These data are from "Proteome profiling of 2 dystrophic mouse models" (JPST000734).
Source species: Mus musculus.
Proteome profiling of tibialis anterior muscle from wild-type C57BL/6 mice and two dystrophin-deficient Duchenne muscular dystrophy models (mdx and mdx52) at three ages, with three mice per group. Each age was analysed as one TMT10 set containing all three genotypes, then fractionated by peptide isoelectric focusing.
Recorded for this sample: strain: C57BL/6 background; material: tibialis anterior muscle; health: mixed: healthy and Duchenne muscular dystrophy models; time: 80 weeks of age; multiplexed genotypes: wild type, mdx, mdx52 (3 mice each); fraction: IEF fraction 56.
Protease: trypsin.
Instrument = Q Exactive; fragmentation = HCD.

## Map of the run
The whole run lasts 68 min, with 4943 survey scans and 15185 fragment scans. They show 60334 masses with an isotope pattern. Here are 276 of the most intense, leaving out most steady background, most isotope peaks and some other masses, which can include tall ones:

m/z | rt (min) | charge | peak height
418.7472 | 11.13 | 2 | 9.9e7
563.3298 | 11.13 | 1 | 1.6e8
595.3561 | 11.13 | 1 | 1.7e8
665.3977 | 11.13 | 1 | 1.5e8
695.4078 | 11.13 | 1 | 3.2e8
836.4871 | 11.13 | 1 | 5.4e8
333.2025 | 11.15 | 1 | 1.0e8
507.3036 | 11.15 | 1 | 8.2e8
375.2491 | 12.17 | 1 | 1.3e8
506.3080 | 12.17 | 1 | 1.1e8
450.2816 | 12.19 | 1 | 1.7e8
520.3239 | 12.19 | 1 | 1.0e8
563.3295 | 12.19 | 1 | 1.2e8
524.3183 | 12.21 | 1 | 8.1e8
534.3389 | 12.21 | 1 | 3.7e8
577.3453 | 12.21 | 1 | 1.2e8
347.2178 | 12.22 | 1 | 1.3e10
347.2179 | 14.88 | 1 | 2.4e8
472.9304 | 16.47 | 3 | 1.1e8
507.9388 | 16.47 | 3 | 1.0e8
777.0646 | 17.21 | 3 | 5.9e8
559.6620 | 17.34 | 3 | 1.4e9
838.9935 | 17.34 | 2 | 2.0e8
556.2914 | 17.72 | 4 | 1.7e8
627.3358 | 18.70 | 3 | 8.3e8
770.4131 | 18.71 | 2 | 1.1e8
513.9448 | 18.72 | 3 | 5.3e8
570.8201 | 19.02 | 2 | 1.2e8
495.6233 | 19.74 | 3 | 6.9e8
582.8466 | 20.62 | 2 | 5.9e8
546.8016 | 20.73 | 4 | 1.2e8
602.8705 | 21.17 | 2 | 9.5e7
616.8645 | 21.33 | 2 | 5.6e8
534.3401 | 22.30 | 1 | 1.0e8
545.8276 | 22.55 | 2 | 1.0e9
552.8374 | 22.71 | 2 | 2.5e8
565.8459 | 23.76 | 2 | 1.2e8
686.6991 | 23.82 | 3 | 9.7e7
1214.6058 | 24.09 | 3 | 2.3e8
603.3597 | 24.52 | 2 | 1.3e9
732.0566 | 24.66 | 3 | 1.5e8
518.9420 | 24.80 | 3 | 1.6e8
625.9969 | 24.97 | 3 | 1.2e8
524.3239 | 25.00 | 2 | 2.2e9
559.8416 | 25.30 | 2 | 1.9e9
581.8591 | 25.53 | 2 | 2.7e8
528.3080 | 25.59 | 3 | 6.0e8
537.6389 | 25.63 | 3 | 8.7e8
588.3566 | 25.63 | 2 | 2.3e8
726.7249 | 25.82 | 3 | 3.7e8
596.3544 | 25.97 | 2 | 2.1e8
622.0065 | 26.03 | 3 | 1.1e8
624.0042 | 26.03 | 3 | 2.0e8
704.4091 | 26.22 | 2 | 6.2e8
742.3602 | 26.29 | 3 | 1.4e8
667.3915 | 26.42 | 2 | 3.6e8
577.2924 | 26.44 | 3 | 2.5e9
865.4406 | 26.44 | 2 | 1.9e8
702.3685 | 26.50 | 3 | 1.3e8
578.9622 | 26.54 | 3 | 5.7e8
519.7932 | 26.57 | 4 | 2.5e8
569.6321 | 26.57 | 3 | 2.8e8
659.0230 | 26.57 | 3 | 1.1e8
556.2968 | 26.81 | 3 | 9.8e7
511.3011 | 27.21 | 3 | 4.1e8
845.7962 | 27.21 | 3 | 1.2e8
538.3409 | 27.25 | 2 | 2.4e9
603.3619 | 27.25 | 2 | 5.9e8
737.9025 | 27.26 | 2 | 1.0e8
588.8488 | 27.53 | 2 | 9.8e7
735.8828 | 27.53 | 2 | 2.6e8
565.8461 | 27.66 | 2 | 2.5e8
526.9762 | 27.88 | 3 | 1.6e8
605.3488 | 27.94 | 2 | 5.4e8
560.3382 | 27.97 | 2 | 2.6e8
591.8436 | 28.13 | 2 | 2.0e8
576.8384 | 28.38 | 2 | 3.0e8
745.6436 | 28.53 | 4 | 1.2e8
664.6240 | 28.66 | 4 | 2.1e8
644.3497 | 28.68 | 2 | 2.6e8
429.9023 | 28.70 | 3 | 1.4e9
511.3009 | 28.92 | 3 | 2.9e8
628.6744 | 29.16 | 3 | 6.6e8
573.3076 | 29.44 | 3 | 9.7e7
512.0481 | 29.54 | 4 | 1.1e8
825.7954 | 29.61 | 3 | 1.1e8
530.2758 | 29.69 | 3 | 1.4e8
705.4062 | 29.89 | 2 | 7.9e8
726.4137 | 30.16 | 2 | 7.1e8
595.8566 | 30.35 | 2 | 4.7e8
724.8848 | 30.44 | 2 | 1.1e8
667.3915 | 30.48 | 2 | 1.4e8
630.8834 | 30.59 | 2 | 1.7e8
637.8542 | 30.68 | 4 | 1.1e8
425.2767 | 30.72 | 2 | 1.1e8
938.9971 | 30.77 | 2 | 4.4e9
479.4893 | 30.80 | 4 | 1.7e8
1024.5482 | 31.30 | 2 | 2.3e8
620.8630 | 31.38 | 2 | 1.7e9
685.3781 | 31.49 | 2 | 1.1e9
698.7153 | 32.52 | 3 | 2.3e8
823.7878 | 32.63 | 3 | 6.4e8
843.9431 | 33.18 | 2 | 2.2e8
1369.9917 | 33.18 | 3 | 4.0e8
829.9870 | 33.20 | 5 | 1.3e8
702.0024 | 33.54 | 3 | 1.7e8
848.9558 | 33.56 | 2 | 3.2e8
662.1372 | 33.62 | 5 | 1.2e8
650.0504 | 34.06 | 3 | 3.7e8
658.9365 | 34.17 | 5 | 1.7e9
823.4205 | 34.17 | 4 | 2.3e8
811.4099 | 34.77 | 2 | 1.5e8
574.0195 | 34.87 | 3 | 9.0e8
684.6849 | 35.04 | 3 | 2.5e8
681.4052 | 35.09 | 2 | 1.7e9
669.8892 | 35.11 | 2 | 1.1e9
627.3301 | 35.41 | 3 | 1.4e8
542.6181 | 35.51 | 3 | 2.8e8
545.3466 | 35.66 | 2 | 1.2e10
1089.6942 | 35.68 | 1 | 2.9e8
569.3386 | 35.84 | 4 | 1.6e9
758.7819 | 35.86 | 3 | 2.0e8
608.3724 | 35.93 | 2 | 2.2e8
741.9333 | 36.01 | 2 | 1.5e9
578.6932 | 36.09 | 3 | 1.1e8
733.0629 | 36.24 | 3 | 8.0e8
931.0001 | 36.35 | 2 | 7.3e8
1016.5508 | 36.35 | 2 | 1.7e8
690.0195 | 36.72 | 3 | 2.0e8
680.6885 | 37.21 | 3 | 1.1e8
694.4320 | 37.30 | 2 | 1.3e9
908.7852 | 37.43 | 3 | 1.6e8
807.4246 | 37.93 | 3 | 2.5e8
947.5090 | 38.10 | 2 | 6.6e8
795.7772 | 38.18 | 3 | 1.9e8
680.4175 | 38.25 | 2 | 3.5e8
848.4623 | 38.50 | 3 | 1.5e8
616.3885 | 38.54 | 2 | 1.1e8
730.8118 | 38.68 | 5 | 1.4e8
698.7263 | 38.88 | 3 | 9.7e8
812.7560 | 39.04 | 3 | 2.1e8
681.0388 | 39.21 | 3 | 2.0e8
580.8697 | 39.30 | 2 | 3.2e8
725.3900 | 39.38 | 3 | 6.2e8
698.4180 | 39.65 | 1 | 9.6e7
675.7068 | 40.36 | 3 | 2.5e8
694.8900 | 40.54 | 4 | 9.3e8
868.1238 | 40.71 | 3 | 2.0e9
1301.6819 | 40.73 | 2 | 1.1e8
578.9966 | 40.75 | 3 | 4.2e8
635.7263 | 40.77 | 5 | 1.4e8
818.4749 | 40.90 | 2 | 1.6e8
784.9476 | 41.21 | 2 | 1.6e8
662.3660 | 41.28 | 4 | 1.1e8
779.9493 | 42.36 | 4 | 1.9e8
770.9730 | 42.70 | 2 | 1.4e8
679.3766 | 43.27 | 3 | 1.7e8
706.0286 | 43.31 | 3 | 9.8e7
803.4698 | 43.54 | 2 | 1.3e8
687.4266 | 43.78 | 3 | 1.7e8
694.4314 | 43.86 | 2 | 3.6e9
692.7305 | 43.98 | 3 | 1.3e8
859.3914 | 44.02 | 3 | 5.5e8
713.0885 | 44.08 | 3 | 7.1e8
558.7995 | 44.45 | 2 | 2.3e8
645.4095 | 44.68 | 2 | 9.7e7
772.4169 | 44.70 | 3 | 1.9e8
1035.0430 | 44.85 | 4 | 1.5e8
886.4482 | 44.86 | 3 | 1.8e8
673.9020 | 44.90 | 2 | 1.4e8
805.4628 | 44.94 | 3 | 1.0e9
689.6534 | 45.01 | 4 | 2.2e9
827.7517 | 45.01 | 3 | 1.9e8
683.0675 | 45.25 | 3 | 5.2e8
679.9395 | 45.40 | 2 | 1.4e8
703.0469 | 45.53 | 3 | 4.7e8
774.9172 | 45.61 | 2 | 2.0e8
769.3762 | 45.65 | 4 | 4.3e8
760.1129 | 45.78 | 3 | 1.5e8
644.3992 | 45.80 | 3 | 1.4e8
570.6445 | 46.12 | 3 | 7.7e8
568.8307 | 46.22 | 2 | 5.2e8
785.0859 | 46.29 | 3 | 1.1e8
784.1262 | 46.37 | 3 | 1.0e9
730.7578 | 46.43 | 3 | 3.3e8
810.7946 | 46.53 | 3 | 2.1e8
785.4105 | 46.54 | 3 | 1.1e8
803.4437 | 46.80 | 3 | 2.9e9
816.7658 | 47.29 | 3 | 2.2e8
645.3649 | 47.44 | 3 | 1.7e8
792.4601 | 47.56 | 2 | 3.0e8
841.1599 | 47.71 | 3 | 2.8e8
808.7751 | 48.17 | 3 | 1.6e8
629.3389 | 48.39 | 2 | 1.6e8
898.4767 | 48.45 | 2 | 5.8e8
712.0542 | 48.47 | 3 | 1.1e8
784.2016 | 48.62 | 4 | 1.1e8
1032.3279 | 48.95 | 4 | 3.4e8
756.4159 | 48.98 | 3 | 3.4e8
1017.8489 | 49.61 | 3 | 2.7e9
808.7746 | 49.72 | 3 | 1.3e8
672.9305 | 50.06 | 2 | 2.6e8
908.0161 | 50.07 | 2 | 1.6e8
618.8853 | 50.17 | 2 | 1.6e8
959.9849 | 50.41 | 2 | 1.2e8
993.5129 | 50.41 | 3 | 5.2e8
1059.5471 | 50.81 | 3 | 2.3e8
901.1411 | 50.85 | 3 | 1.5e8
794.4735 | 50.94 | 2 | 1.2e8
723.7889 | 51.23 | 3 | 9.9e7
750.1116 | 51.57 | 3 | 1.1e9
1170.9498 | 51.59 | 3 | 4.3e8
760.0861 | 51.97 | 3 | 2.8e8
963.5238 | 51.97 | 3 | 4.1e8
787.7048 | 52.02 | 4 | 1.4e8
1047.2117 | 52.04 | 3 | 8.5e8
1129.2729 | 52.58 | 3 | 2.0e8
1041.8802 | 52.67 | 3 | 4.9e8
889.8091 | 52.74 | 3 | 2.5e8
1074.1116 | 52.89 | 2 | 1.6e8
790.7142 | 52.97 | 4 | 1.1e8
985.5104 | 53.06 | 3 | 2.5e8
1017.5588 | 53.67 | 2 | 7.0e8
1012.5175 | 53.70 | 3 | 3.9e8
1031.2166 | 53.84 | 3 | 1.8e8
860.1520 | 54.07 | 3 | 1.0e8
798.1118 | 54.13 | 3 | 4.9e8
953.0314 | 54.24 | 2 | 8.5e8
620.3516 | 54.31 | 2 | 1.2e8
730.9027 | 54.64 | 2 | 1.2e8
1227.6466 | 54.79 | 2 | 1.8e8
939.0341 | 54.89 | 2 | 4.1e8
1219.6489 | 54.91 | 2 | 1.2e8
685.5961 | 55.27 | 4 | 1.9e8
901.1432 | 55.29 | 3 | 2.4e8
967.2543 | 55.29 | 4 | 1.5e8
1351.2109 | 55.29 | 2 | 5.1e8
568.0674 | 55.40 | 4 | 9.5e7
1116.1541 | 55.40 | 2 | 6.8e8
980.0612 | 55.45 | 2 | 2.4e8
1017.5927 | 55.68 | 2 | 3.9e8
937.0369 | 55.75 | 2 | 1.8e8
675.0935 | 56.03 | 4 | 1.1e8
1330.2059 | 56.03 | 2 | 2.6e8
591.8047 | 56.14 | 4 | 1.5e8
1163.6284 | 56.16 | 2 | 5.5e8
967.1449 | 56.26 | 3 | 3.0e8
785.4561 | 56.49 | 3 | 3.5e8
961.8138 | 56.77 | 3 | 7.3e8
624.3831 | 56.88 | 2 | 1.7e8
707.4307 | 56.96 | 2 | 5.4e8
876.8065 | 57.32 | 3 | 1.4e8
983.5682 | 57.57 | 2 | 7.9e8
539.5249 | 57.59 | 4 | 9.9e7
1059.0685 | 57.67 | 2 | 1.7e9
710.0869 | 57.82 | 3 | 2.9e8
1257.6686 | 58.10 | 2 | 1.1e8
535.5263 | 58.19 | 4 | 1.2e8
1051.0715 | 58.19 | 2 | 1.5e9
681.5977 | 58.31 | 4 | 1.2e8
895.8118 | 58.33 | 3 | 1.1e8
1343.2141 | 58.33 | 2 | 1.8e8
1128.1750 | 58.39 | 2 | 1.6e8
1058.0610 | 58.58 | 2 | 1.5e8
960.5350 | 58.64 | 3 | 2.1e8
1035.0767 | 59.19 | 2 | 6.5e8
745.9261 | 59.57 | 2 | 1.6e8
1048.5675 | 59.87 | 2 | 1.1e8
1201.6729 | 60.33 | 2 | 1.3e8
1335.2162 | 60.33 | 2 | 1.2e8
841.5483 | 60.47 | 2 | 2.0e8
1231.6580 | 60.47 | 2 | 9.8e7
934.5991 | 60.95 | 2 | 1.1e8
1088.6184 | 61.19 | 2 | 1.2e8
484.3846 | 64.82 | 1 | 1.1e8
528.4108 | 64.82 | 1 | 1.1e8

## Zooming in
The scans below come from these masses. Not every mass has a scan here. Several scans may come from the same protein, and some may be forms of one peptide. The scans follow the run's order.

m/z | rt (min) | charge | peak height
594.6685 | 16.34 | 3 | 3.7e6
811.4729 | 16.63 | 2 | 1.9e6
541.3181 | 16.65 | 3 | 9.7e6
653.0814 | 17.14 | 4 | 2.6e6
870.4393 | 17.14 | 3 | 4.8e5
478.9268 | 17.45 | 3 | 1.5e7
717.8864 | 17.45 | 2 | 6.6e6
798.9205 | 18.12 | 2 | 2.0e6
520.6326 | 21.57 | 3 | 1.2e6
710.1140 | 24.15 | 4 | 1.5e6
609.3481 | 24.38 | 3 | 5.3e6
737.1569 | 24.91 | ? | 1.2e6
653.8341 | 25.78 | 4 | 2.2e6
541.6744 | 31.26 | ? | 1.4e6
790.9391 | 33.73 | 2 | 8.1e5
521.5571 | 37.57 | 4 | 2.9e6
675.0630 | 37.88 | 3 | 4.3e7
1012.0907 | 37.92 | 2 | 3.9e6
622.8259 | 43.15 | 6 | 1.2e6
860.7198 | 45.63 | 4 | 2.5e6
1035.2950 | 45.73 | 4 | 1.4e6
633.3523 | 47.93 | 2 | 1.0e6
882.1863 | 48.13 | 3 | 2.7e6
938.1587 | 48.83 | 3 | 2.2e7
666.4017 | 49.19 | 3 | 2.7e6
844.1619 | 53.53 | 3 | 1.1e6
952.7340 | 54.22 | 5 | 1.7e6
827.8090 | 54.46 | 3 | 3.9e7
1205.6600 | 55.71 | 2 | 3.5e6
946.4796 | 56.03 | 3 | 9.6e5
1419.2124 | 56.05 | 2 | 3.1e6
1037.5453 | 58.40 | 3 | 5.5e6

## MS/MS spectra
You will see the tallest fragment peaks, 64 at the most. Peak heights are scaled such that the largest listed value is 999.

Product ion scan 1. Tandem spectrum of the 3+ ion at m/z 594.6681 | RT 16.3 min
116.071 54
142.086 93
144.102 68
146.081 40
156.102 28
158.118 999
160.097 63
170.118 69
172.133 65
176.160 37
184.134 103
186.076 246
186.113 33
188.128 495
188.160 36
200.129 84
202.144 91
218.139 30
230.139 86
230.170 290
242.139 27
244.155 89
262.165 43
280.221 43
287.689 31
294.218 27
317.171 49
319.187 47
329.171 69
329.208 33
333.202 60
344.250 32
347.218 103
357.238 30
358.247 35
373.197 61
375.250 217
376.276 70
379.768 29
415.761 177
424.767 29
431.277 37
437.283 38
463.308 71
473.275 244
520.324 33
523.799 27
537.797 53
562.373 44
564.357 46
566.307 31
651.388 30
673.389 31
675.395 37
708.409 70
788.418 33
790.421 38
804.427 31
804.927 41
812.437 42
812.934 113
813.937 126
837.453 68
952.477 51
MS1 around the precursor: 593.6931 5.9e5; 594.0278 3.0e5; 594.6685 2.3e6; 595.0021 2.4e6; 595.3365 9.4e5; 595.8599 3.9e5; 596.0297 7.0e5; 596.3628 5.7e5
What each peak is:
tag ion: 230.170
b4^2+: 473.275
b3^2+: 415.761
y2: 463.308
y5: 708.409
y1: 376.276
y6: 837.453
b5^2+: 537.797
y7: 952.477
y3: 564.357
b2^2+: 358.247
b6^2+: 566.307
y4: 651.388
b1^2+: 294.218
Candidate: [TMT6plex]-K[TMT6plex]QDDEGSTSK[TMT6plex] (0.99)
Protein: X-ray repair cross-complementing protein 6 (Xrcc6, P23475)

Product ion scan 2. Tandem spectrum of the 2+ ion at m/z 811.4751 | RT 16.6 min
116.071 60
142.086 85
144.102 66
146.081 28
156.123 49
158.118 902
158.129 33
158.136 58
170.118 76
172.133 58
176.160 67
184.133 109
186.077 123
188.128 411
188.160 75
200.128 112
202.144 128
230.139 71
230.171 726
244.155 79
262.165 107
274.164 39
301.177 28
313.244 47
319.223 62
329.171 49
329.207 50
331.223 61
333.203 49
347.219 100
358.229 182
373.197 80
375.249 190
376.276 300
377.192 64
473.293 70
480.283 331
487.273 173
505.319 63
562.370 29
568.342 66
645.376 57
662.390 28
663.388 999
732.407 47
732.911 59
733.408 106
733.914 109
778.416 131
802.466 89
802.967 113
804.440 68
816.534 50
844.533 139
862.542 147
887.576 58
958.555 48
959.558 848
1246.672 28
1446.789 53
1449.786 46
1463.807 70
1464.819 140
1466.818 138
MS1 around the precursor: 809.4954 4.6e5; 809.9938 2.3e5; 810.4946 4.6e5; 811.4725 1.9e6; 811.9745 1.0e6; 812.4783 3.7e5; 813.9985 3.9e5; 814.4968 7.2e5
What each peak is:
y4: 663.388
b4: 959.558
tag ion: 230.171
b4^2+: 480.283
y1: 376.276
b1: 358.229
b2: 487.273
b3: 844.533
y5: 778.416
parent-NH3^2+: 802.967
parent-H2O^2+: 802.466
y6^2+: 568.342
y2: 505.319
y4-H2O: 645.376
a3: 816.534
b7: 1246.672
Candidate: [TMT6plex]-QEK[TMT6plex]DGTEK[TMT6plex] (0.99)
Protein: High mobility group protein HMG-I/HMG-Y (Hmga1, P17095)

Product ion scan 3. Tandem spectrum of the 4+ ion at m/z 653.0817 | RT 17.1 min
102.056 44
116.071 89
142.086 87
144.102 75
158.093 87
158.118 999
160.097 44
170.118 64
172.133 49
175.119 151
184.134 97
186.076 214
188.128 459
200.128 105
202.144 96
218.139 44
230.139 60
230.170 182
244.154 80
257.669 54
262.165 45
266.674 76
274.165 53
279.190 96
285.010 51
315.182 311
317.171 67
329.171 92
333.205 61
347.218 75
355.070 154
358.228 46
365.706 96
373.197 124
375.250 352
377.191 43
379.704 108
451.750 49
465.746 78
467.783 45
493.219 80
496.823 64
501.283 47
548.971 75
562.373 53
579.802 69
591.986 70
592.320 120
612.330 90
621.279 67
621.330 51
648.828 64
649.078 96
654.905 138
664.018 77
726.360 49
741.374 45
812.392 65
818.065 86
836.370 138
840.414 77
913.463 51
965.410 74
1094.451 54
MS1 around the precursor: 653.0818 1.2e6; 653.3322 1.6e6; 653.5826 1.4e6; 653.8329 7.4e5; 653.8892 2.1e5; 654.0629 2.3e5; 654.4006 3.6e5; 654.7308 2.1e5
What each peak is:
b3^2+: 315.182
tag ion: 230.170
y1: 175.119
y7: 836.370
b11^3+ isotope: 592.320
b4^2+: 379.704
parent-NH3^4+ isotope: 649.078
b3-NH3: 612.330
y1-NH3: 158.093
y4: 493.219
b6^2+: 465.746
y12^2+: 840.414
b10^3+: 548.971
y8: 965.410
b11^3+: 591.986
b8^2+: 579.802
y5: 621.279
parent-NH3^4+: 648.828
b2^2+: 257.669
y9: 1094.451
b6-NH3: 913.463
y10^2+: 726.360
b1: 358.228
b4-NH3: 741.374
imm(E): 102.056
Candidate: [TMT6plex]-QRDETAVEK[TMT6plex]EESQQC[Carbamidomethyl]ASR (0.99)
Protein: Cardiac-enriched FHL2-interacting protein (CEFIP, D3Z1D3)

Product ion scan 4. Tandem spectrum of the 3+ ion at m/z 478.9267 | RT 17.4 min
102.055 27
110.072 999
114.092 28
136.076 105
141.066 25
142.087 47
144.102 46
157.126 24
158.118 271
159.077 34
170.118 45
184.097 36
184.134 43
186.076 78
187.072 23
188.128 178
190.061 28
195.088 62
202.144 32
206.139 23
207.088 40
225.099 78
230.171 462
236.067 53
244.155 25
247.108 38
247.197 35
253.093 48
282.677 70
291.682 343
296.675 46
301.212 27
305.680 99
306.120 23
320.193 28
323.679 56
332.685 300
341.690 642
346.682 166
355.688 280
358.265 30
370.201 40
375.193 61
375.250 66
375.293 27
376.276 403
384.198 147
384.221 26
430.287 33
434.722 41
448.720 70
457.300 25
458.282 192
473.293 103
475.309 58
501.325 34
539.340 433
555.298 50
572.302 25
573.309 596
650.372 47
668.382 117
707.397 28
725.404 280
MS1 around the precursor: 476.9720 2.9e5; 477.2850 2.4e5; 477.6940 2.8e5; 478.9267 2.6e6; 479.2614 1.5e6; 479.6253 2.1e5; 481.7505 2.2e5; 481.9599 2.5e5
What each peak is:
imm(H): 110.072
b2: 573.309
tag ion: 230.171
y2: 539.340
y1: 376.276
y4: 725.404
b3^2+: 355.688
b1: 458.282
b3-H2O^2+: 346.682
b4^2+: 384.198
y3: 668.382
imm(Y): 136.076
internal-DH-CO: 225.099
b5^2+: 448.720
internal-HG: 195.088
b4-H2O^2+: 375.193
b2-H2O: 555.298
internal-DH: 253.093
y3-H2O: 650.372
internal-GE-CO: 159.077
a1: 430.287
y1-H2O: 358.265
y4-H2O: 707.397
imm(E): 102.055
internal-GE: 187.072
Candidate: [TMT6plex]-K[Succinyl]DHGEYK[TMT6plex] (0.90)
Protein: Myomesin 2 (Myom2, Q14BI5)

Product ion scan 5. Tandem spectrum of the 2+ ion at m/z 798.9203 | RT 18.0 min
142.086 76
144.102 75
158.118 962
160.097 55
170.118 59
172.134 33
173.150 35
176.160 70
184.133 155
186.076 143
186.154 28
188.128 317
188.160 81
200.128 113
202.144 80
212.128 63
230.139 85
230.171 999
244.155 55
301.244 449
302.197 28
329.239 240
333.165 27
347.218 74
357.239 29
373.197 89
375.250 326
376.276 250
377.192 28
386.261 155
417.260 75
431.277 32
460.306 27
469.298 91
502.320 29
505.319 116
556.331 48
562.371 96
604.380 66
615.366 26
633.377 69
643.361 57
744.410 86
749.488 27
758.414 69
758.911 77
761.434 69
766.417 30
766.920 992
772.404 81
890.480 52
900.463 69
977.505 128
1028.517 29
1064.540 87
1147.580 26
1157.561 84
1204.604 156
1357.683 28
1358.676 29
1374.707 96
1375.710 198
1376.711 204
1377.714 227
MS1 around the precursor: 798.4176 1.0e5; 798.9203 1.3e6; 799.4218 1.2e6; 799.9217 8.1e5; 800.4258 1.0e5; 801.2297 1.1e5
What each peak is:
tag ion: 230.171
parent-CH4SO^2+: 766.920
a1: 301.244
y1: 376.276
b1: 329.239
y9-CH4SO: 1204.604
b2: 386.261
y6: 977.505
y2: 505.319
b3-CH4SO: 469.298
y7: 1064.540
y4-NH3: 744.410
b9-CH4SO: 1157.561
b6-CH4SO: 772.404
y3: 633.377
y4: 761.434
b7-CH4SO: 900.463
b5-CH4SO: 643.361
y5: 890.480
b4-CH4SO: 556.331
b8-CH4SO: 1028.517
y8-CH4SO: 1147.580
y3-H2O: 615.366
Candidate: [TMT6plex]-VGM[Oxidation]SSEQQEK[TMT6plex] (0.99)
Protein: Ankyrin-3 (Ank3, G5E8K5)

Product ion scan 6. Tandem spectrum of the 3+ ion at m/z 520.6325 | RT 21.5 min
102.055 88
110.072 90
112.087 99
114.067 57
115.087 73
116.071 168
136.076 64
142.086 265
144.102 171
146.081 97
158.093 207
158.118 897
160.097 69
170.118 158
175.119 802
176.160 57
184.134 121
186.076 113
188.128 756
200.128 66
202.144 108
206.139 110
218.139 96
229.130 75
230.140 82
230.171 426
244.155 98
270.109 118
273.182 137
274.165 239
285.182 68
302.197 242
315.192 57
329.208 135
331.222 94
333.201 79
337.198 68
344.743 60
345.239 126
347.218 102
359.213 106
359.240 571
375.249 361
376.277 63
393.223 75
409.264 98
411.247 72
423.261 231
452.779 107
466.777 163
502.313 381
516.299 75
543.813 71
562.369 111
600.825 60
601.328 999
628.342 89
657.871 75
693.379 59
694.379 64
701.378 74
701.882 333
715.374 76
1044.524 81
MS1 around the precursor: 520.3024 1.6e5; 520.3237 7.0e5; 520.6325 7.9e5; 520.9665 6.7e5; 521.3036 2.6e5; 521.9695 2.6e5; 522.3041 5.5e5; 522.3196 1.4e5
What each peak is:
b7^2+: 601.328
y1: 175.119
y3: 359.240
tag ion: 230.171
b3^2+: 423.261
y1-NH3: 158.093
b4^2+: 466.777
internal-PGD: 270.109
b1: 359.213
imm(R-NH3): 112.087
a1: 331.222
y6: 628.342
imm(E): 102.055
y7: 715.374
b8^2+: 657.871
y2-NH3: 229.130
b6^2+: 543.813
Candidate: [TMT6plex]-EK[TMT6plex]ESPGDLAR (0.99)
Protein: Zinc finger ZZ-type and EF-hand domain-containing protein 1 (Zzef1, Q5SSH7)

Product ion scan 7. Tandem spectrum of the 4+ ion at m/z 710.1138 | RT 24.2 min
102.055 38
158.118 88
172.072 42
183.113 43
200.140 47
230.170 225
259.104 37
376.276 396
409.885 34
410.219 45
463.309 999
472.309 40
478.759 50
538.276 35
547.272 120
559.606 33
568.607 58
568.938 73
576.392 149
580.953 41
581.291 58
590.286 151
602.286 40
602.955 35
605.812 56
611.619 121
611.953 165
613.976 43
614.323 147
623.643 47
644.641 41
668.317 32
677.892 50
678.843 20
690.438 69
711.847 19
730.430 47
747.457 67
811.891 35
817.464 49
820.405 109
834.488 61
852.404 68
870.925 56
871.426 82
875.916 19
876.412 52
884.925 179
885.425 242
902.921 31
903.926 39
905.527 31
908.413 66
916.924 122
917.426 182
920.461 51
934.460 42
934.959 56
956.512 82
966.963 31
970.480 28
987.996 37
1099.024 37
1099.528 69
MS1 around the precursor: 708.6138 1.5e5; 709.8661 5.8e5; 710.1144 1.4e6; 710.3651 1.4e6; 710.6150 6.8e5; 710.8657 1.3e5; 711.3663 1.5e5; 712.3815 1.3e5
What each peak is:
y2: 463.309
y1: 376.276
tag ion: 230.170
b13^2+ isotope: 917.426
b13^3+ isotope: 611.953
y3: 576.392
b8^2+: 614.323
b13^2+: 916.924
b13^3+: 611.619
b6: 956.512
b12^3+ isotope: 568.938
y4: 690.438
b12^2+: 852.404
y5: 747.457
b13-NH3^2+: 908.413
y6: 834.488
b12^3+: 568.607
b8-NH3^2+: 605.812
b6^2+: 478.759
y6-NH3: 817.464
y5-NH3: 730.430
b8^3+ isotope: 410.219
internal-GN: 172.072
b14^3+: 644.641
imm(E): 102.055
internal-SGN: 259.104
b8^3+: 409.885
b15^3+: 668.317
y7: 905.527
b9^2+: 678.843
Candidate: [TMT6plex]-RQAQQDRDEM[Oxidation]AEEVASGNLSK[TMT6plex] at M+1 (0.99)
Protein: Myosin-14 (Myh14, Q6URW6)

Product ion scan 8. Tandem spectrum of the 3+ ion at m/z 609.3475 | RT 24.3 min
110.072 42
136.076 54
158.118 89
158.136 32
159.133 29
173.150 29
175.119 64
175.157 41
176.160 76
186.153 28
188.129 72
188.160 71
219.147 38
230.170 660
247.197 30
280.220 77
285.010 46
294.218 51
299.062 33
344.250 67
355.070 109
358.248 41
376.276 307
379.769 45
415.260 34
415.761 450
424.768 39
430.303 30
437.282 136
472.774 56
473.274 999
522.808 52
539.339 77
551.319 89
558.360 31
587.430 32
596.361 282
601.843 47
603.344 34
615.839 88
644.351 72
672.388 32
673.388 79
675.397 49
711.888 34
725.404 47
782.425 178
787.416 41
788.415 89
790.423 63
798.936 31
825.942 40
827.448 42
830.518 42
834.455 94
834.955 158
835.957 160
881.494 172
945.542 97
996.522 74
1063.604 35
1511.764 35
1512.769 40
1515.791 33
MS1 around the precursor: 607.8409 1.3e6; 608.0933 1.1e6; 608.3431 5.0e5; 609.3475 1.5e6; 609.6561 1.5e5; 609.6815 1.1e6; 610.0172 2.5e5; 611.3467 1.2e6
What each peak is:
tag ion: 230.170
y1: 376.276
y3: 596.361
y5: 782.425
b6^2+: 551.319
b7^2+: 615.839
y2: 539.339
b8^2+: 644.351
imm(Y): 136.076
b5^2+: 522.808
y4: 725.404
parent-H2O^3+: 603.344
internal-K[TMT6plex]QGE: 672.388
Candidate: [TMT6plex]-SEP[Oxidation]K[TMT6plex]QGEGYK[TMT6plex] (0.65)
Protein: Ankyrin-3 (Ank3, G5E8K5), if the peptide is right

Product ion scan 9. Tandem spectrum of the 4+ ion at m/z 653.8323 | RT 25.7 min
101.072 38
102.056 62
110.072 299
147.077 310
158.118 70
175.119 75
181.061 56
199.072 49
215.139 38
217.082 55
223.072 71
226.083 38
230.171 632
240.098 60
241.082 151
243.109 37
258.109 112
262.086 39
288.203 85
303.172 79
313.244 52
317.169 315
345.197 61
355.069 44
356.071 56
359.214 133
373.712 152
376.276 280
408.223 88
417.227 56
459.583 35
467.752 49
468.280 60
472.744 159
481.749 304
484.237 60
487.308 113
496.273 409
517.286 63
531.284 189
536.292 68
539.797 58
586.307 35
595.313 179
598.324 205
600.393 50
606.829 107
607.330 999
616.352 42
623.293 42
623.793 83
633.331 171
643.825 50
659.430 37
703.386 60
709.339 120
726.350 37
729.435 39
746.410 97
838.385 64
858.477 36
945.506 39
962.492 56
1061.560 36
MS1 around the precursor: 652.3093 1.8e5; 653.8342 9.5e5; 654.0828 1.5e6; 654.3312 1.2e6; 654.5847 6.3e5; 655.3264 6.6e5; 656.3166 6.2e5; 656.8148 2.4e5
What each peak is:
tag ion: 230.171
b2: 496.273
b3^2+: 317.169
y1: 147.077
b6^2+: 481.749
imm(H): 110.072
b7^2+: 531.284
b8^2+: 595.313
b3: 633.331
b6-H2O^2+: 472.744
b4^2+: 373.712
b1: 359.214
internal-EK[TMT6plex]: 487.308
y2-H2O: 258.109
b4: 746.410
b5-H2O^2+: 408.223
imm(E): 102.056
b10^3+: 484.237
a2: 468.280
internal-SEEK[TMT6plex]: 703.386
b5^2+: 417.227
b6: 962.492
internal-SE: 217.082
b9-NH3^2+: 643.825
internal-EK[TMT6plex]L: 600.393
internal-SE-H2O: 199.072
internal-EEK[TMT6plex]: 616.352
internal-NM[Oxidation]: 262.086
y4-NH3: 729.435
imm(Q): 101.072
internal-QN: 243.109
b7: 1061.560
y5-NH3: 858.477
b8-H2O^2+: 586.307
Candidate: [TMT6plex]-EHHLSEVQNM[Oxidation]ASEEK[TMT6plex]LEQ (0.99)
Protein: Isocitrate dehydrogenase [NAD] subunit, mitochondrial (Idh3b, A0A668KL51)

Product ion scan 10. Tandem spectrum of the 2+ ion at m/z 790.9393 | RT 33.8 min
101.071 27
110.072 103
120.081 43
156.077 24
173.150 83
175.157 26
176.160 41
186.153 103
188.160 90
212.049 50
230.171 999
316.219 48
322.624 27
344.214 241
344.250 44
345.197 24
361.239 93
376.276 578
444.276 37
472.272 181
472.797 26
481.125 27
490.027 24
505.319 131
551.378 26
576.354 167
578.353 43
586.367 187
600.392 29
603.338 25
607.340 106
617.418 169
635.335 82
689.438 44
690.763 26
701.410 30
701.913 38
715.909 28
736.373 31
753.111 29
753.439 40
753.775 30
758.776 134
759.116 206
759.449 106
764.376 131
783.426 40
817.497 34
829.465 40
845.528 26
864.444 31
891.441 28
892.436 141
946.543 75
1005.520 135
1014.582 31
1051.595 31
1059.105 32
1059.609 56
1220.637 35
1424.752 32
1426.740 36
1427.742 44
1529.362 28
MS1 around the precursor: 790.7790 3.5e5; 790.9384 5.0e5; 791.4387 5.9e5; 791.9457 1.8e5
What each peak is:
tag ion: 230.171
y1: 376.276
b1: 344.214
b2: 472.272
y3: 576.354
b5: 892.436
b6: 1005.520
b4: 764.376
y2: 505.319
a3: 607.340
b3: 635.335
y6: 946.543
a1: 316.219
y4: 689.438
a2: 444.276
y8-NH3: 1220.637
y5: 817.497
a5: 864.444
imm(Q): 101.071
Candidate: [TMT6plex]-NQYEQLAEK[TMT6plex] (0.99)
Protein: Keratin, type I cytoskeletal 10 (Krt10, P02535) (or a close relative), a common contaminant

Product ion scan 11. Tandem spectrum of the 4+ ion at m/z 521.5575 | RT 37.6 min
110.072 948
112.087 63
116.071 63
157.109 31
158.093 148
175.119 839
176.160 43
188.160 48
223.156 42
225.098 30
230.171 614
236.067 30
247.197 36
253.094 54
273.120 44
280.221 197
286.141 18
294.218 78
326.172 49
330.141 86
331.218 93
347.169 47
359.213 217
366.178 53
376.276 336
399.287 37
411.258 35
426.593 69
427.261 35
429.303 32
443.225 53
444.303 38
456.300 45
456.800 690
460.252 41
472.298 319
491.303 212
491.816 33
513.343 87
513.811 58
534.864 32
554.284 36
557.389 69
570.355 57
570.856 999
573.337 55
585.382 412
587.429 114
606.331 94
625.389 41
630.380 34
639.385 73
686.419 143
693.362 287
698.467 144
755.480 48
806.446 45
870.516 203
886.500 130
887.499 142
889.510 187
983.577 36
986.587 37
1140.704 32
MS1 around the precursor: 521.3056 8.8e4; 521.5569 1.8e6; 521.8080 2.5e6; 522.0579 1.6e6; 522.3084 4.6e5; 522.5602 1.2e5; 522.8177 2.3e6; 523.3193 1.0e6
What each peak is:
b6^2+: 570.856
imm(H): 110.072
b4^2+: 456.800
tag ion: 230.171
y1: 376.276
y4: 693.362
y2: 491.303
b1: 587.429
y3: 606.331
b5^2+: 513.343
b1^2+: 294.218
b7^2+: 639.385
b7^3+: 426.593
internal-DH: 253.094
internal-IDH: 366.178
internal-PLN[Deamidated]: 326.172
y5: 806.446
b3^2+: 399.287
internal-PLN[Deamidated]ID: 554.284
b7-H2O^2+: 630.380
b6: 1140.704
internal-DH-CO: 225.098
Candidate: [TMT6plex]-K[TMT6plex]PLN[Deamidated]IDHLSDDK[TMT6plex] (0.98)
Protein: Troponin T, fast skeletal muscle (Tnnt3, Q9QZ47)

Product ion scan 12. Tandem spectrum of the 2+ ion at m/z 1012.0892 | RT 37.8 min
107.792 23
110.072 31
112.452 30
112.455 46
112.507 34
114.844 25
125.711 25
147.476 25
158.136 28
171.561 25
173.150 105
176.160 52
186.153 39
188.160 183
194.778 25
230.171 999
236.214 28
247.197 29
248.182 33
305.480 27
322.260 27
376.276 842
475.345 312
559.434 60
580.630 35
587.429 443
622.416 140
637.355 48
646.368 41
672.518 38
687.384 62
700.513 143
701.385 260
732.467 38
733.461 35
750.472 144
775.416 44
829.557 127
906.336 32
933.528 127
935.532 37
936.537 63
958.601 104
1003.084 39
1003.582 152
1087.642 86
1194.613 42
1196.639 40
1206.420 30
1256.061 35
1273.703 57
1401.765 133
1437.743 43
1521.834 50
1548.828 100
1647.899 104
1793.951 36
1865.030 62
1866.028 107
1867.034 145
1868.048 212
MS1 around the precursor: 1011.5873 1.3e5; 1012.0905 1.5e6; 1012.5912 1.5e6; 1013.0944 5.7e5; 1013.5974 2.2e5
What each peak is:
tag ion: 230.171
y1: 376.276
b1: 587.429
y2: 475.345
b8^2+: 701.385
parent-NH3^2+: 1003.582
y4: 750.472
b2: 700.513
y3: 622.416
b8: 1401.765
b3: 829.557
b4: 958.601
b10: 1647.899
b9: 1548.828
b5: 1087.642
y6: 936.537
a1: 559.434
b7: 1273.703
b7^2+: 637.355
y8: 1194.613
parent-H2O^2+: 1003.084
a2: 672.518
Candidate: [TMT6plex]-K[TMT6plex]LEEEGEQFVK[TMT6plex] (0.99)
Protein: Sterol carrier protein 2 (Scp2, P32020)

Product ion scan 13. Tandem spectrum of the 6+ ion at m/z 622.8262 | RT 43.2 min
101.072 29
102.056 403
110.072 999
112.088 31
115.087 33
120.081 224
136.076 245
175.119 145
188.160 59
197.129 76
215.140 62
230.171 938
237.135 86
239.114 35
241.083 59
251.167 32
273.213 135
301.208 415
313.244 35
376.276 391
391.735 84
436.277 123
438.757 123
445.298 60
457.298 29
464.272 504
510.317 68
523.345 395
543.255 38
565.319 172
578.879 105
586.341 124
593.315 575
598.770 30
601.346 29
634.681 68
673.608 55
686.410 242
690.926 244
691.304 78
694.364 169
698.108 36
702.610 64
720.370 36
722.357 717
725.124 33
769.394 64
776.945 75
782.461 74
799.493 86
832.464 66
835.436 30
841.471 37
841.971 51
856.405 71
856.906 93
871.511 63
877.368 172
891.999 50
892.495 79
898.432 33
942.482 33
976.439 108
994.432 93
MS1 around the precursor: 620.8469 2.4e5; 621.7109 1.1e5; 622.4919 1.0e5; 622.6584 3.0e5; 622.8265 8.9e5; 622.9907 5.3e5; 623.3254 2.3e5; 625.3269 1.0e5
What each peak is:
imm(H): 110.072
tag ion: 230.171
b4: 722.357
b3: 593.315
b2: 464.272
b1: 301.208
imm(E): 102.056
y2: 523.345
y1: 376.276
imm(Y): 136.076
y7^2+: 690.926
y3: 686.410
imm(F): 120.081
a3: 565.319
a4: 694.364
a1: 273.213
a2: 436.277
y5^2+: 578.879
b12^2+ isotope: 856.906
y4: 799.493
internal-VH: 237.135
y4-NH3^2+: 391.735
y11^2+ isotope: 892.495
y9^2+: 776.945
y4-NH3: 782.461
b12^2+: 856.405
y10-H2O^2+: 832.464
internal-SK[TMT6plex]: 445.298
y10^2+ isotope: 841.971
y11^2+: 891.999
y10^2+: 841.471
internal-HT: 239.114
imm(R-NH3): 112.088
b5: 835.436
Candidate: [TMT6plex]-AYEEIADEERFEVHTEGDHSK[TMT6plex]LYFK[TMT6plex] at M+2 (0.99)
Protein: Myomesin 2 (Myom2, Q14BI5)

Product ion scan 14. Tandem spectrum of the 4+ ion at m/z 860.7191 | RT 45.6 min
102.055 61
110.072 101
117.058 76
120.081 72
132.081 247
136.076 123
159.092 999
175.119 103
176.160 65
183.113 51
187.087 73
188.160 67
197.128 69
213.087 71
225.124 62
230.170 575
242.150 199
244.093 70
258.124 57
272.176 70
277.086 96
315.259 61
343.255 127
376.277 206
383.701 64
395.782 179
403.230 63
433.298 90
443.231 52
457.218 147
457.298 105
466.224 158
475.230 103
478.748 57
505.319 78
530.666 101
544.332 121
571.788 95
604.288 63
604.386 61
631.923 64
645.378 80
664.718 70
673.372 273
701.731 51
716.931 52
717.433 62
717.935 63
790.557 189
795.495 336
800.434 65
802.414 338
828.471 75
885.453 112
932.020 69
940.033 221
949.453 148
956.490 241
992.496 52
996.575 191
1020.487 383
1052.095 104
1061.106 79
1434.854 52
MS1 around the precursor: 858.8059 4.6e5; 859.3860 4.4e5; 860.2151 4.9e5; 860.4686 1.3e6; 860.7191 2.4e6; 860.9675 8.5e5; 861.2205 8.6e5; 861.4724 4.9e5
What each peak is:
imm(W): 159.092
tag ion: 230.170
b8: 1020.487
b6: 802.414
y8^2+: 795.495
b5: 673.372
b8-CH4SO: 956.490
y10^2+: 940.033
y1: 376.277
internal-LQ: 242.150
y11^2+: 996.575
y3: 790.557
y3^2+: 395.782
b7: 949.453
b1: 343.255
b4: 544.332
b7-CH4SO: 885.453
b3: 457.298
y12-NH3^2+: 1052.095
y8^3+: 530.666
internal-EM[Oxidation]: 277.086
y2: 433.298
a5: 645.378
y11^3+: 664.718
internal-PTEK[TMT6plex]D: 800.434
y5^2+: 631.923
imm(E): 102.055
a1: 315.259
internal-AW: 258.124
a8: 992.496
Candidate: [TMT6plex]-IGGSEEM[Oxidation]AWLQIC[Carbamidomethyl]EPTEK[TMT6plex]DK[TMT6plex]GK[TMT6plex] at M+1 (0.99)
Protein: Myomesin 2 (Myom2, Q14BI5)

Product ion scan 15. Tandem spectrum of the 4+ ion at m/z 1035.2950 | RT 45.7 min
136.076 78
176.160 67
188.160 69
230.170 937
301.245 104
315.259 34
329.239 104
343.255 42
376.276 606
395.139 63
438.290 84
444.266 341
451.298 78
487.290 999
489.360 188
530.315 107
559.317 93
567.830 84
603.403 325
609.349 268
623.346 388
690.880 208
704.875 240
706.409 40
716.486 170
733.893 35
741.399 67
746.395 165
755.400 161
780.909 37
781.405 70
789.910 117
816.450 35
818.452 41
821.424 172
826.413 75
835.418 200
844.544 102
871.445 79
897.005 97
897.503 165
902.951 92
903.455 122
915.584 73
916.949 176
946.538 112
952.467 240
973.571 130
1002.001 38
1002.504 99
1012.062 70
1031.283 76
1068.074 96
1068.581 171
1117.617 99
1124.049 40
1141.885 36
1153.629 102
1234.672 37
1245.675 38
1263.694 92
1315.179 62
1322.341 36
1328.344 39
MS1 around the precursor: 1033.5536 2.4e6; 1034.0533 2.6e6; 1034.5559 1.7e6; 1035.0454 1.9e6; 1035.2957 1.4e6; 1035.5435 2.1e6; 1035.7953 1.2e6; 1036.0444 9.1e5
What each peak is: none
Candidate: no reliable match

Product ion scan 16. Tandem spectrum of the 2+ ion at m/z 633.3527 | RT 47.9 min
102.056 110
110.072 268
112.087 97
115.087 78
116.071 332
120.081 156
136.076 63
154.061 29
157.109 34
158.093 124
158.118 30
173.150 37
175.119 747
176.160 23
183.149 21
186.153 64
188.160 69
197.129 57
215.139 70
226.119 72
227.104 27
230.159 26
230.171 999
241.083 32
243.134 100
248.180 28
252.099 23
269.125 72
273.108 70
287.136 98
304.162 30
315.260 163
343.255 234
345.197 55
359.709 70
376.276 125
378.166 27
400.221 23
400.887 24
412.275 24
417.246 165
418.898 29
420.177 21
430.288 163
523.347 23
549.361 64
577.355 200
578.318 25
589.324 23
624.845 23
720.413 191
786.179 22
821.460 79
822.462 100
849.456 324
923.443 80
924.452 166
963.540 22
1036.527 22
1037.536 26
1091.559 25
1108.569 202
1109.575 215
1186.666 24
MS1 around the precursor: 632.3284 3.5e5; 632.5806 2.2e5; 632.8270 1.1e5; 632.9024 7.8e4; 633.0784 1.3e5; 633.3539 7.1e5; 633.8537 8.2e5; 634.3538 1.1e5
What each peak is:
tag ion: 230.171
y1: 175.119
b5: 849.456
b1: 343.255
b3: 577.355
b4: 720.413
y3: 417.246
a1: 315.260
b2: 430.288
imm(F): 120.081
y1-NH3: 158.093
imm(E): 102.056
internal-EI: 243.134
y2-NH3: 287.136
imm(R-NH3): 112.087
y7: 923.443
a5: 821.460
internal-EI-CO: 215.139
internal-E[Methyl]E: 273.108
a3: 549.361
y1-H2O: 157.109
y2: 304.162
internal-SFE[Methyl]: 378.166
b2-H2O: 412.275
y3-NH3: 400.221
internal-FE[Methyl]E: 420.177
Candidate: [TMT6plex]-LSFE[Methyl]EIER (0.90)
Protein: Nexilin (Nexn, Q7TPW1)

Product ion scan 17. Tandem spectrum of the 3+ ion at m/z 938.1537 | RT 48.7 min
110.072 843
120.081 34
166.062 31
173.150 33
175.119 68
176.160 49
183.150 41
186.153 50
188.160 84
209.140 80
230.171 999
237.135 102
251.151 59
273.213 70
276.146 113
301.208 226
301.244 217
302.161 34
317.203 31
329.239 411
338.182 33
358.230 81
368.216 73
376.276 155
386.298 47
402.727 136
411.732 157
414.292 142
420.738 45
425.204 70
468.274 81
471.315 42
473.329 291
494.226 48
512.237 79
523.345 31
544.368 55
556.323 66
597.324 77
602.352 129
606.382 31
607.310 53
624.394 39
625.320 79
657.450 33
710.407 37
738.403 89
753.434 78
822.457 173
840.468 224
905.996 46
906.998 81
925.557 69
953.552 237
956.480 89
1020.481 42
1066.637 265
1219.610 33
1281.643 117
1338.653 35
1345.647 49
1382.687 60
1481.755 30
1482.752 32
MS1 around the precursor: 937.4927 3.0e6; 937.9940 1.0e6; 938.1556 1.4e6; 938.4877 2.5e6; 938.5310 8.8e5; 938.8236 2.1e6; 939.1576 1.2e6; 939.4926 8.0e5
What each peak is:
tag ion: 230.171
imm(H): 110.072
b1: 329.239
b8: 1066.637
b7: 953.552
b6: 840.468
a1: 301.244
b6-H2O: 822.457
b9^2+: 602.352
internal-PPTESI: 625.320
internal-PPTES: 512.237
b5: 753.434
internal-PPTE: 425.204
a7: 925.557
y1: 175.119
y5-CH4SO: 556.323
y12-CH4SO: 1345.647
y9-CH4SO: 1020.481
b4: 624.394
internal-HVT: 338.182
b3: 523.345
b4-H2O: 606.382
Candidate: [TMT6plex]-VPPTESIIHVTPLDSTM[Oxidation]EM[Oxidation]GQLR (0.90)
Protein: Xin actin-binding repeat-containing protein 1 (Xirp1, O70373)

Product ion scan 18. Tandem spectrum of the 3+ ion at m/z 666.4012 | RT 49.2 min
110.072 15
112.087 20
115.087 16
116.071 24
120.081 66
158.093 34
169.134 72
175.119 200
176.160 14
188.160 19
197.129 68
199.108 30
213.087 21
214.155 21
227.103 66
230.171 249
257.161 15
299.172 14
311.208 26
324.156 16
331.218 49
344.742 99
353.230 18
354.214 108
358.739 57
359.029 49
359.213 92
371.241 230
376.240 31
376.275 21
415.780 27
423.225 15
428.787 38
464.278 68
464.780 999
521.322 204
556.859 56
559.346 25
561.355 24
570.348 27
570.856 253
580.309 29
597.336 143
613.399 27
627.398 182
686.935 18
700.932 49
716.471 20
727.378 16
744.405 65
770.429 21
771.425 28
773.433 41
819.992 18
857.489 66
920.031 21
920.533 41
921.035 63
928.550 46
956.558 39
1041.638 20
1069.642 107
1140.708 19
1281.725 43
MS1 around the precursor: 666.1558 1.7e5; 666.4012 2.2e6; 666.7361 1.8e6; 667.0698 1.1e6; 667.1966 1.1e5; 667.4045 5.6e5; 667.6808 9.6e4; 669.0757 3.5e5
What each peak is:
tag ion: 230.171
y3: 371.241
y1: 175.119
y5: 597.336
y3-NH3: 354.214
y9: 1069.642
imm(F): 120.081
y7: 857.489
y6: 744.405
y11: 1281.725
y8: 956.558
y1-NH3: 158.093
y5-NH3: 580.309
internal-K[TMT6plex]PD: 570.348
b6-H2O^2+: 561.355
imm(R-NH3): 112.087
y12^2+: 819.992
y3-H2O: 353.230
y6-NH3: 727.378
internal-PEP: 324.156
internal-PEPV: 423.225
y2-NH3: 257.161
y5^2+: 299.172
Candidate: [TMT6plex]-QK[TMT6plex]PDIVLFPEPVR at M+1 (0.85)

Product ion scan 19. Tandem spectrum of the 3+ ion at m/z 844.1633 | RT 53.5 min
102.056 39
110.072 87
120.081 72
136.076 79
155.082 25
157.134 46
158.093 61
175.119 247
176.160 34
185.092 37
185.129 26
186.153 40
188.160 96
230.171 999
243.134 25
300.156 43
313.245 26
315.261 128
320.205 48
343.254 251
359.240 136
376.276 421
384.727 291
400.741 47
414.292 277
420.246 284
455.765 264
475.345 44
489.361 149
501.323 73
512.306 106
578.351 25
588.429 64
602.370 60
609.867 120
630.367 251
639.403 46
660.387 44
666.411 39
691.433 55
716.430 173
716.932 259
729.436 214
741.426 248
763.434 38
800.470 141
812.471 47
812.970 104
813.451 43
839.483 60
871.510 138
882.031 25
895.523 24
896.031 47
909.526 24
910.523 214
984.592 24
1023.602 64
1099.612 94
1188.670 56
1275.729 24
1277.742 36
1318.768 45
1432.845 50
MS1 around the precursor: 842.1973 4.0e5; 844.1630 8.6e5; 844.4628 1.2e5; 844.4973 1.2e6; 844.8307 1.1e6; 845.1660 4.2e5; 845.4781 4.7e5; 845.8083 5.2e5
What each peak is:
tag ion: 230.171
b2: 414.292
y11^2+ isotope: 716.932
b4: 630.367
b1: 343.254
y7: 741.426
y1: 175.119
b5: 729.436
y11^2+: 716.430
b6: 800.470
b7: 871.510
y3: 359.240
a1: 315.261
b9: 1099.612
imm(Y): 136.076
b3: 501.323
y1-NH3: 158.093
a4: 602.370
internal-LGYK[TMT6plex]: 691.433
b13^2+ isotope: 896.031
y10: 1318.768
internal-Q[Deamidated]VA: 300.156
imm(E): 102.056
internal-GYK[TMT6plex]: 578.351
b8: 984.592
b13^2+: 895.523
Candidate: [TMT6plex]-IASQ[Deamidated]VAALDLGYK[TMT6plex]PGVEAIR (0.99)
Protein: NADH-ubiquinone oxidoreductase 75 kDa subunit, mitochondrial (Ndufs1, Q91VD9)

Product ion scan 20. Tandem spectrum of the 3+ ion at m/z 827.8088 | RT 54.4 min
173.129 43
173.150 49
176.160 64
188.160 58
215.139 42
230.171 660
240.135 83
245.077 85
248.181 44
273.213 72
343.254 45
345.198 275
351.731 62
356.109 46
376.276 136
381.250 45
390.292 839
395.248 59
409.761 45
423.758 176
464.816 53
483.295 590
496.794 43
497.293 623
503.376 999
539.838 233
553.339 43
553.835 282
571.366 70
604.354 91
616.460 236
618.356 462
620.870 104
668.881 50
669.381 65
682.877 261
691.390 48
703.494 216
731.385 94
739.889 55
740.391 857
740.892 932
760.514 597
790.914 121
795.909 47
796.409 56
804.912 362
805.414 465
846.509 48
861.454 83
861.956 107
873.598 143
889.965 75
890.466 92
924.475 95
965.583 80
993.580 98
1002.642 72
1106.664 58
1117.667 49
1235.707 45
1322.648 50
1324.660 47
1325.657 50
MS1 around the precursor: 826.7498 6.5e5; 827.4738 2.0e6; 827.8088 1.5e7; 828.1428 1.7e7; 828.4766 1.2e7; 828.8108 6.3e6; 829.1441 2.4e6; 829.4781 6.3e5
What each peak is: none
Candidate: none found

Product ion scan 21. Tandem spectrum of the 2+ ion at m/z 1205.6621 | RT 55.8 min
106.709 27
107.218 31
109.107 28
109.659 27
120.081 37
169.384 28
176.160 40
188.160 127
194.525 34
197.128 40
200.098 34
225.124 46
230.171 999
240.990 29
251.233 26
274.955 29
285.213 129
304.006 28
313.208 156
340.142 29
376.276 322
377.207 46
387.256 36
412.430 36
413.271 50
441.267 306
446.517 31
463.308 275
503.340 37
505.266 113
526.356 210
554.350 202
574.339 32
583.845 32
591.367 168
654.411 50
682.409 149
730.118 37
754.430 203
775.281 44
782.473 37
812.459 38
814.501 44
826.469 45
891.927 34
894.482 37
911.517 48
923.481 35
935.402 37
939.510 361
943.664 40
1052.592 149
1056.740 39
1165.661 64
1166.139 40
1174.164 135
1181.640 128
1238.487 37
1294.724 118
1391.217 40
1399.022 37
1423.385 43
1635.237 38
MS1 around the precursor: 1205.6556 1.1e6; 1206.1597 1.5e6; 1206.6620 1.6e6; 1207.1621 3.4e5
What each peak is:
tag ion: 230.171
y6: 939.510
y1: 376.276
b2-CH4SO: 441.267
y2: 463.308
y4: 754.430
b3-CH4SO: 554.350
y3: 591.367
y7: 1052.592
b4-CH4SO: 682.409
b8-CH4SO: 1181.640
y9: 1294.724
b2: 505.266
b1: 377.207
y3-NH3: 574.339
Candidate: [TMT6plex]-M[Oxidation]QLQQELELLNAYQSK[TMT6plex] (0.99)
Protein: Serine/threonine-protein kinase TAO1 (Taok1, Q5F2E8)

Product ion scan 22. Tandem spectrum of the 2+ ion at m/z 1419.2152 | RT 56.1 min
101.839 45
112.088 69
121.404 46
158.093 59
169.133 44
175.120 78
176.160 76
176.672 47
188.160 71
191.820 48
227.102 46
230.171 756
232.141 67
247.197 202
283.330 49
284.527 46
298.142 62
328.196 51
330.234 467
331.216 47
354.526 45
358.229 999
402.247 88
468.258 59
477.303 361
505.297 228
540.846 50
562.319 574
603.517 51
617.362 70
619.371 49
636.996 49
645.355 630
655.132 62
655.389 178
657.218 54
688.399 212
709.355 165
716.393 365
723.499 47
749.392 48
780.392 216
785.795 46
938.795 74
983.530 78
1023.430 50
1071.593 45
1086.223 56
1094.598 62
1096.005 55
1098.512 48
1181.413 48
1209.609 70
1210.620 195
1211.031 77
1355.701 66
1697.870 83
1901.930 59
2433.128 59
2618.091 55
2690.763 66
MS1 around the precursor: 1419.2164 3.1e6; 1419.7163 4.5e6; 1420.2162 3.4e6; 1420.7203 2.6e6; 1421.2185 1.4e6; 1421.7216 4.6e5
What each peak is:
b1: 358.229
tag ion: 230.171
b4-CH4SO: 645.355
b3: 562.319
a1: 330.234
b5-CH4SO: 716.393
a2: 477.303
b2: 505.297
b5: 780.392
y7-CH4SO: 655.389
b4: 709.355
y4: 402.247
y10-CH4SO: 983.530
y1: 175.120
imm(R-NH3): 112.088
y2: 232.141
internal-PEA: 298.142
y1-NH3: 158.093
y3-NH3: 328.196
internal-PE: 227.102
Candidate: [TMT6plex]-QFGM[Oxidation]APSIGPVSFPEAQEGLM[Oxidation]GIGR (0.90)
Protein: Mitochondrial inner membrane m-AAA protease component paraplegin (Spg7, Q3ULF4)

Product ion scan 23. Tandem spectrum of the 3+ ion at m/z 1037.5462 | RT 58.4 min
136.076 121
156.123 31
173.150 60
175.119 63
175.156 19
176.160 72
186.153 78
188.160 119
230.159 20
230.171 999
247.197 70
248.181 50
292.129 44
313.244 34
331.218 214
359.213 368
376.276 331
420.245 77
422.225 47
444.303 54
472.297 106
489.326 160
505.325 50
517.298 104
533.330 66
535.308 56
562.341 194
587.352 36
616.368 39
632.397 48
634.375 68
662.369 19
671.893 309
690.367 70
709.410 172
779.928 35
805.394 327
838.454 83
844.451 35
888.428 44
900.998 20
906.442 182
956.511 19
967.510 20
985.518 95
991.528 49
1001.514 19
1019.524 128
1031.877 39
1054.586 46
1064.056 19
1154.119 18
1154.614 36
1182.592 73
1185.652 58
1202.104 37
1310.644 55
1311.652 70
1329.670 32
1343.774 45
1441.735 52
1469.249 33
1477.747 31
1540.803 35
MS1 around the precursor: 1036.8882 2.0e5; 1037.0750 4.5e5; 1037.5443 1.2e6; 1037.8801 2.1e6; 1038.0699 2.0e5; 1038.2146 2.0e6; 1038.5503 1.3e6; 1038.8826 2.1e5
What each peak is:
tag ion: 230.171
b1: 359.213
y1: 376.276
b4: 805.394
y7^2+: 671.893
a1: 331.218
y3: 562.341
b5: 906.442
y4: 709.410
b6: 1019.524
imm(Y): 136.076
b2: 472.297
y6: 985.518
y5: 838.454
b7: 1182.592
b3: 690.367
y17-NH3^2+: 1311.652
internal-K[TMT6plex]FE: 634.375
b8: 1310.644
a2: 444.303
a6: 991.528
internal-YQ: 292.129
b5-H2O: 888.428
parent-NH3^3+: 1031.877
internal-K[TMT6plex]FE-H2O: 616.368
y9^2+: 779.928
y10^2+: 844.451
y6-H2O: 967.510
y11^2+: 900.998
b6-H2O: 1001.514
a3: 662.369
y12-NH3^2+: 956.511
Candidate: [TMT6plex]-ELW[Dioxidation]DTLYQLETDK[TMT6plex]FEFGEK[TMT6plex] (0.90)
Protein: Troponin T, fast skeletal muscle (Tnnt3, Q9QZ47)

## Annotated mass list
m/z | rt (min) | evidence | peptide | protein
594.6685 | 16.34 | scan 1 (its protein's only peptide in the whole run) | [TMT6plex]-K[TMT6plex]QDDEGSTSK[TMT6plex] | Xrcc6 (rests on one peptide)
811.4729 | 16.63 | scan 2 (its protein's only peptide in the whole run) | [TMT6plex]-QEK[TMT6plex]DGTEK[TMT6plex] | Hmga1 (rests on one peptide)
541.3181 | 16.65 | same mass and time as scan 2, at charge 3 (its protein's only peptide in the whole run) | [TMT6plex]-QEK[TMT6plex]DGTEK[TMT6plex] | Hmga1 (rests on one peptide)
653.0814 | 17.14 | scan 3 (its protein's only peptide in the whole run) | [TMT6plex]-QRDETAVEK[TMT6plex]EESQQC[Carbamidomethyl]ASR | CEFIP (rests on one peptide)
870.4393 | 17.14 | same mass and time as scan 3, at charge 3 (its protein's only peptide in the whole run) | [TMT6plex]-QRDETAVEK[TMT6plex]EESQQC[Carbamidomethyl]ASR | CEFIP (rests on one peptide)
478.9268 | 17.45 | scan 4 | [TMT6plex]-K[Succinyl]DHGEYK[TMT6plex] | Myom2
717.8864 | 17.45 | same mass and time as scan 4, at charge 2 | [TMT6plex]-K[Succinyl]DHGEYK[TMT6plex] | Myom2
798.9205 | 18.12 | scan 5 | [TMT6plex]-VGM[Oxidation]SSEQQEK[TMT6plex] | Ank3
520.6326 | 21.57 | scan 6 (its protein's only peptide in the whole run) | [TMT6plex]-EK[TMT6plex]ESPGDLAR | Zzef1 (rests on one peptide)
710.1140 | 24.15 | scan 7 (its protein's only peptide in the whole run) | [TMT6plex]-RQAQQDRDEM[Oxidation]AEEVASGNLSK[TMT6plex] at M+1 | Myh14 (rests on one peptide)
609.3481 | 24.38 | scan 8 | [TMT6plex]-SEP[Oxidation]K[TMT6plex]QGEGYK[TMT6plex] (uncertain) | Ank3, if the peptide is right
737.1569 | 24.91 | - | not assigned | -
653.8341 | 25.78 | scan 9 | [TMT6plex]-EHHLSEVQNM[Oxidation]ASEEK[TMT6plex]LEQ | Idh3b
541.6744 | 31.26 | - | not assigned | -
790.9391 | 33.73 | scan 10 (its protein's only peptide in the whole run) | [TMT6plex]-NQYEQLAEK[TMT6plex] | Krt10 (or a close relative), a contaminant (rests on one peptide)
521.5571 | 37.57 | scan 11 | [TMT6plex]-K[TMT6plex]PLN[Deamidated]IDHLSDDK[TMT6plex] | Tnnt3
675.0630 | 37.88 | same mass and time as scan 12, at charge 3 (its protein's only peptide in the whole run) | [TMT6plex]-K[TMT6plex]LEEEGEQFVK[TMT6plex] | Scp2 (rests on one peptide)
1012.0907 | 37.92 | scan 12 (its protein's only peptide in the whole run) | [TMT6plex]-K[TMT6plex]LEEEGEQFVK[TMT6plex] | Scp2 (rests on one peptide)
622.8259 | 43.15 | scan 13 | [TMT6plex]-AYEEIADEERFEVHTEGDHSK[TMT6plex]LYFK[TMT6plex] at M+2 | Myom2
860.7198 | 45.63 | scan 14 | [TMT6plex]-IGGSEEM[Oxidation]AWLQIC[Carbamidomethyl]EPTEK[TMT6plex]DK[TMT6plex]GK[TMT6plex] at M+1 | Myom2
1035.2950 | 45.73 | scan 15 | not assigned | -
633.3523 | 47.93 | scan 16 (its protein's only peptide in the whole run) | [TMT6plex]-LSFE[Methyl]EIER | Nexn (rests on one peptide)
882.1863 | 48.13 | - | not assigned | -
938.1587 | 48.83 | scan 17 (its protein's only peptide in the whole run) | [TMT6plex]-VPPTESIIHVTPLDSTM[Oxidation]EM[Oxidation]GQLR | Xirp1 (rests on one peptide)
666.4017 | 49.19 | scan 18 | [TMT6plex]-QK[TMT6plex]PDIVLFPEPVR at M+1 | -
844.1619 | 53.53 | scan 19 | [TMT6plex]-IASQ[Deamidated]VAALDLGYK[TMT6plex]PGVEAIR | Ndufs1
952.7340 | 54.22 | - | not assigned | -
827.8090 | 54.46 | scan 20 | not assigned | -
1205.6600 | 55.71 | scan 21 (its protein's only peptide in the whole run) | [TMT6plex]-M[Oxidation]QLQQELELLNAYQSK[TMT6plex] | Taok1 (rests on one peptide)
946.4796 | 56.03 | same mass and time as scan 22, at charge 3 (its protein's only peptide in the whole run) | [TMT6plex]-QFGM[Oxidation]APSIGPVSFPEAQEGLM[Oxidation]GIGR | Spg7 (rests on one peptide)
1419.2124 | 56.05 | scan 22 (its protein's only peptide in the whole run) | [TMT6plex]-QFGM[Oxidation]APSIGPVSFPEAQEGLM[Oxidation]GIGR | Spg7 (rests on one peptide)
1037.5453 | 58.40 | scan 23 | [TMT6plex]-ELW[Dioxidation]DTLYQLETDK[TMT6plex]FEFGEK[TMT6plex] | Tnnt3

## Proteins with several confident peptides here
- Scans 4, 13 and 14: 3 peptides of Myomesin 2 (Myom2, Q14BI5). These scans cover residues 946-970, 1193-1199 and 1279-1300 of its 1463 residues.
- Scans 11 and 23: 2 peptides of Troponin T, fast skeletal muscle (Tnnt3, Q9QZ47). These scans cover residues 198-209 and 216-234 of its 272 residues.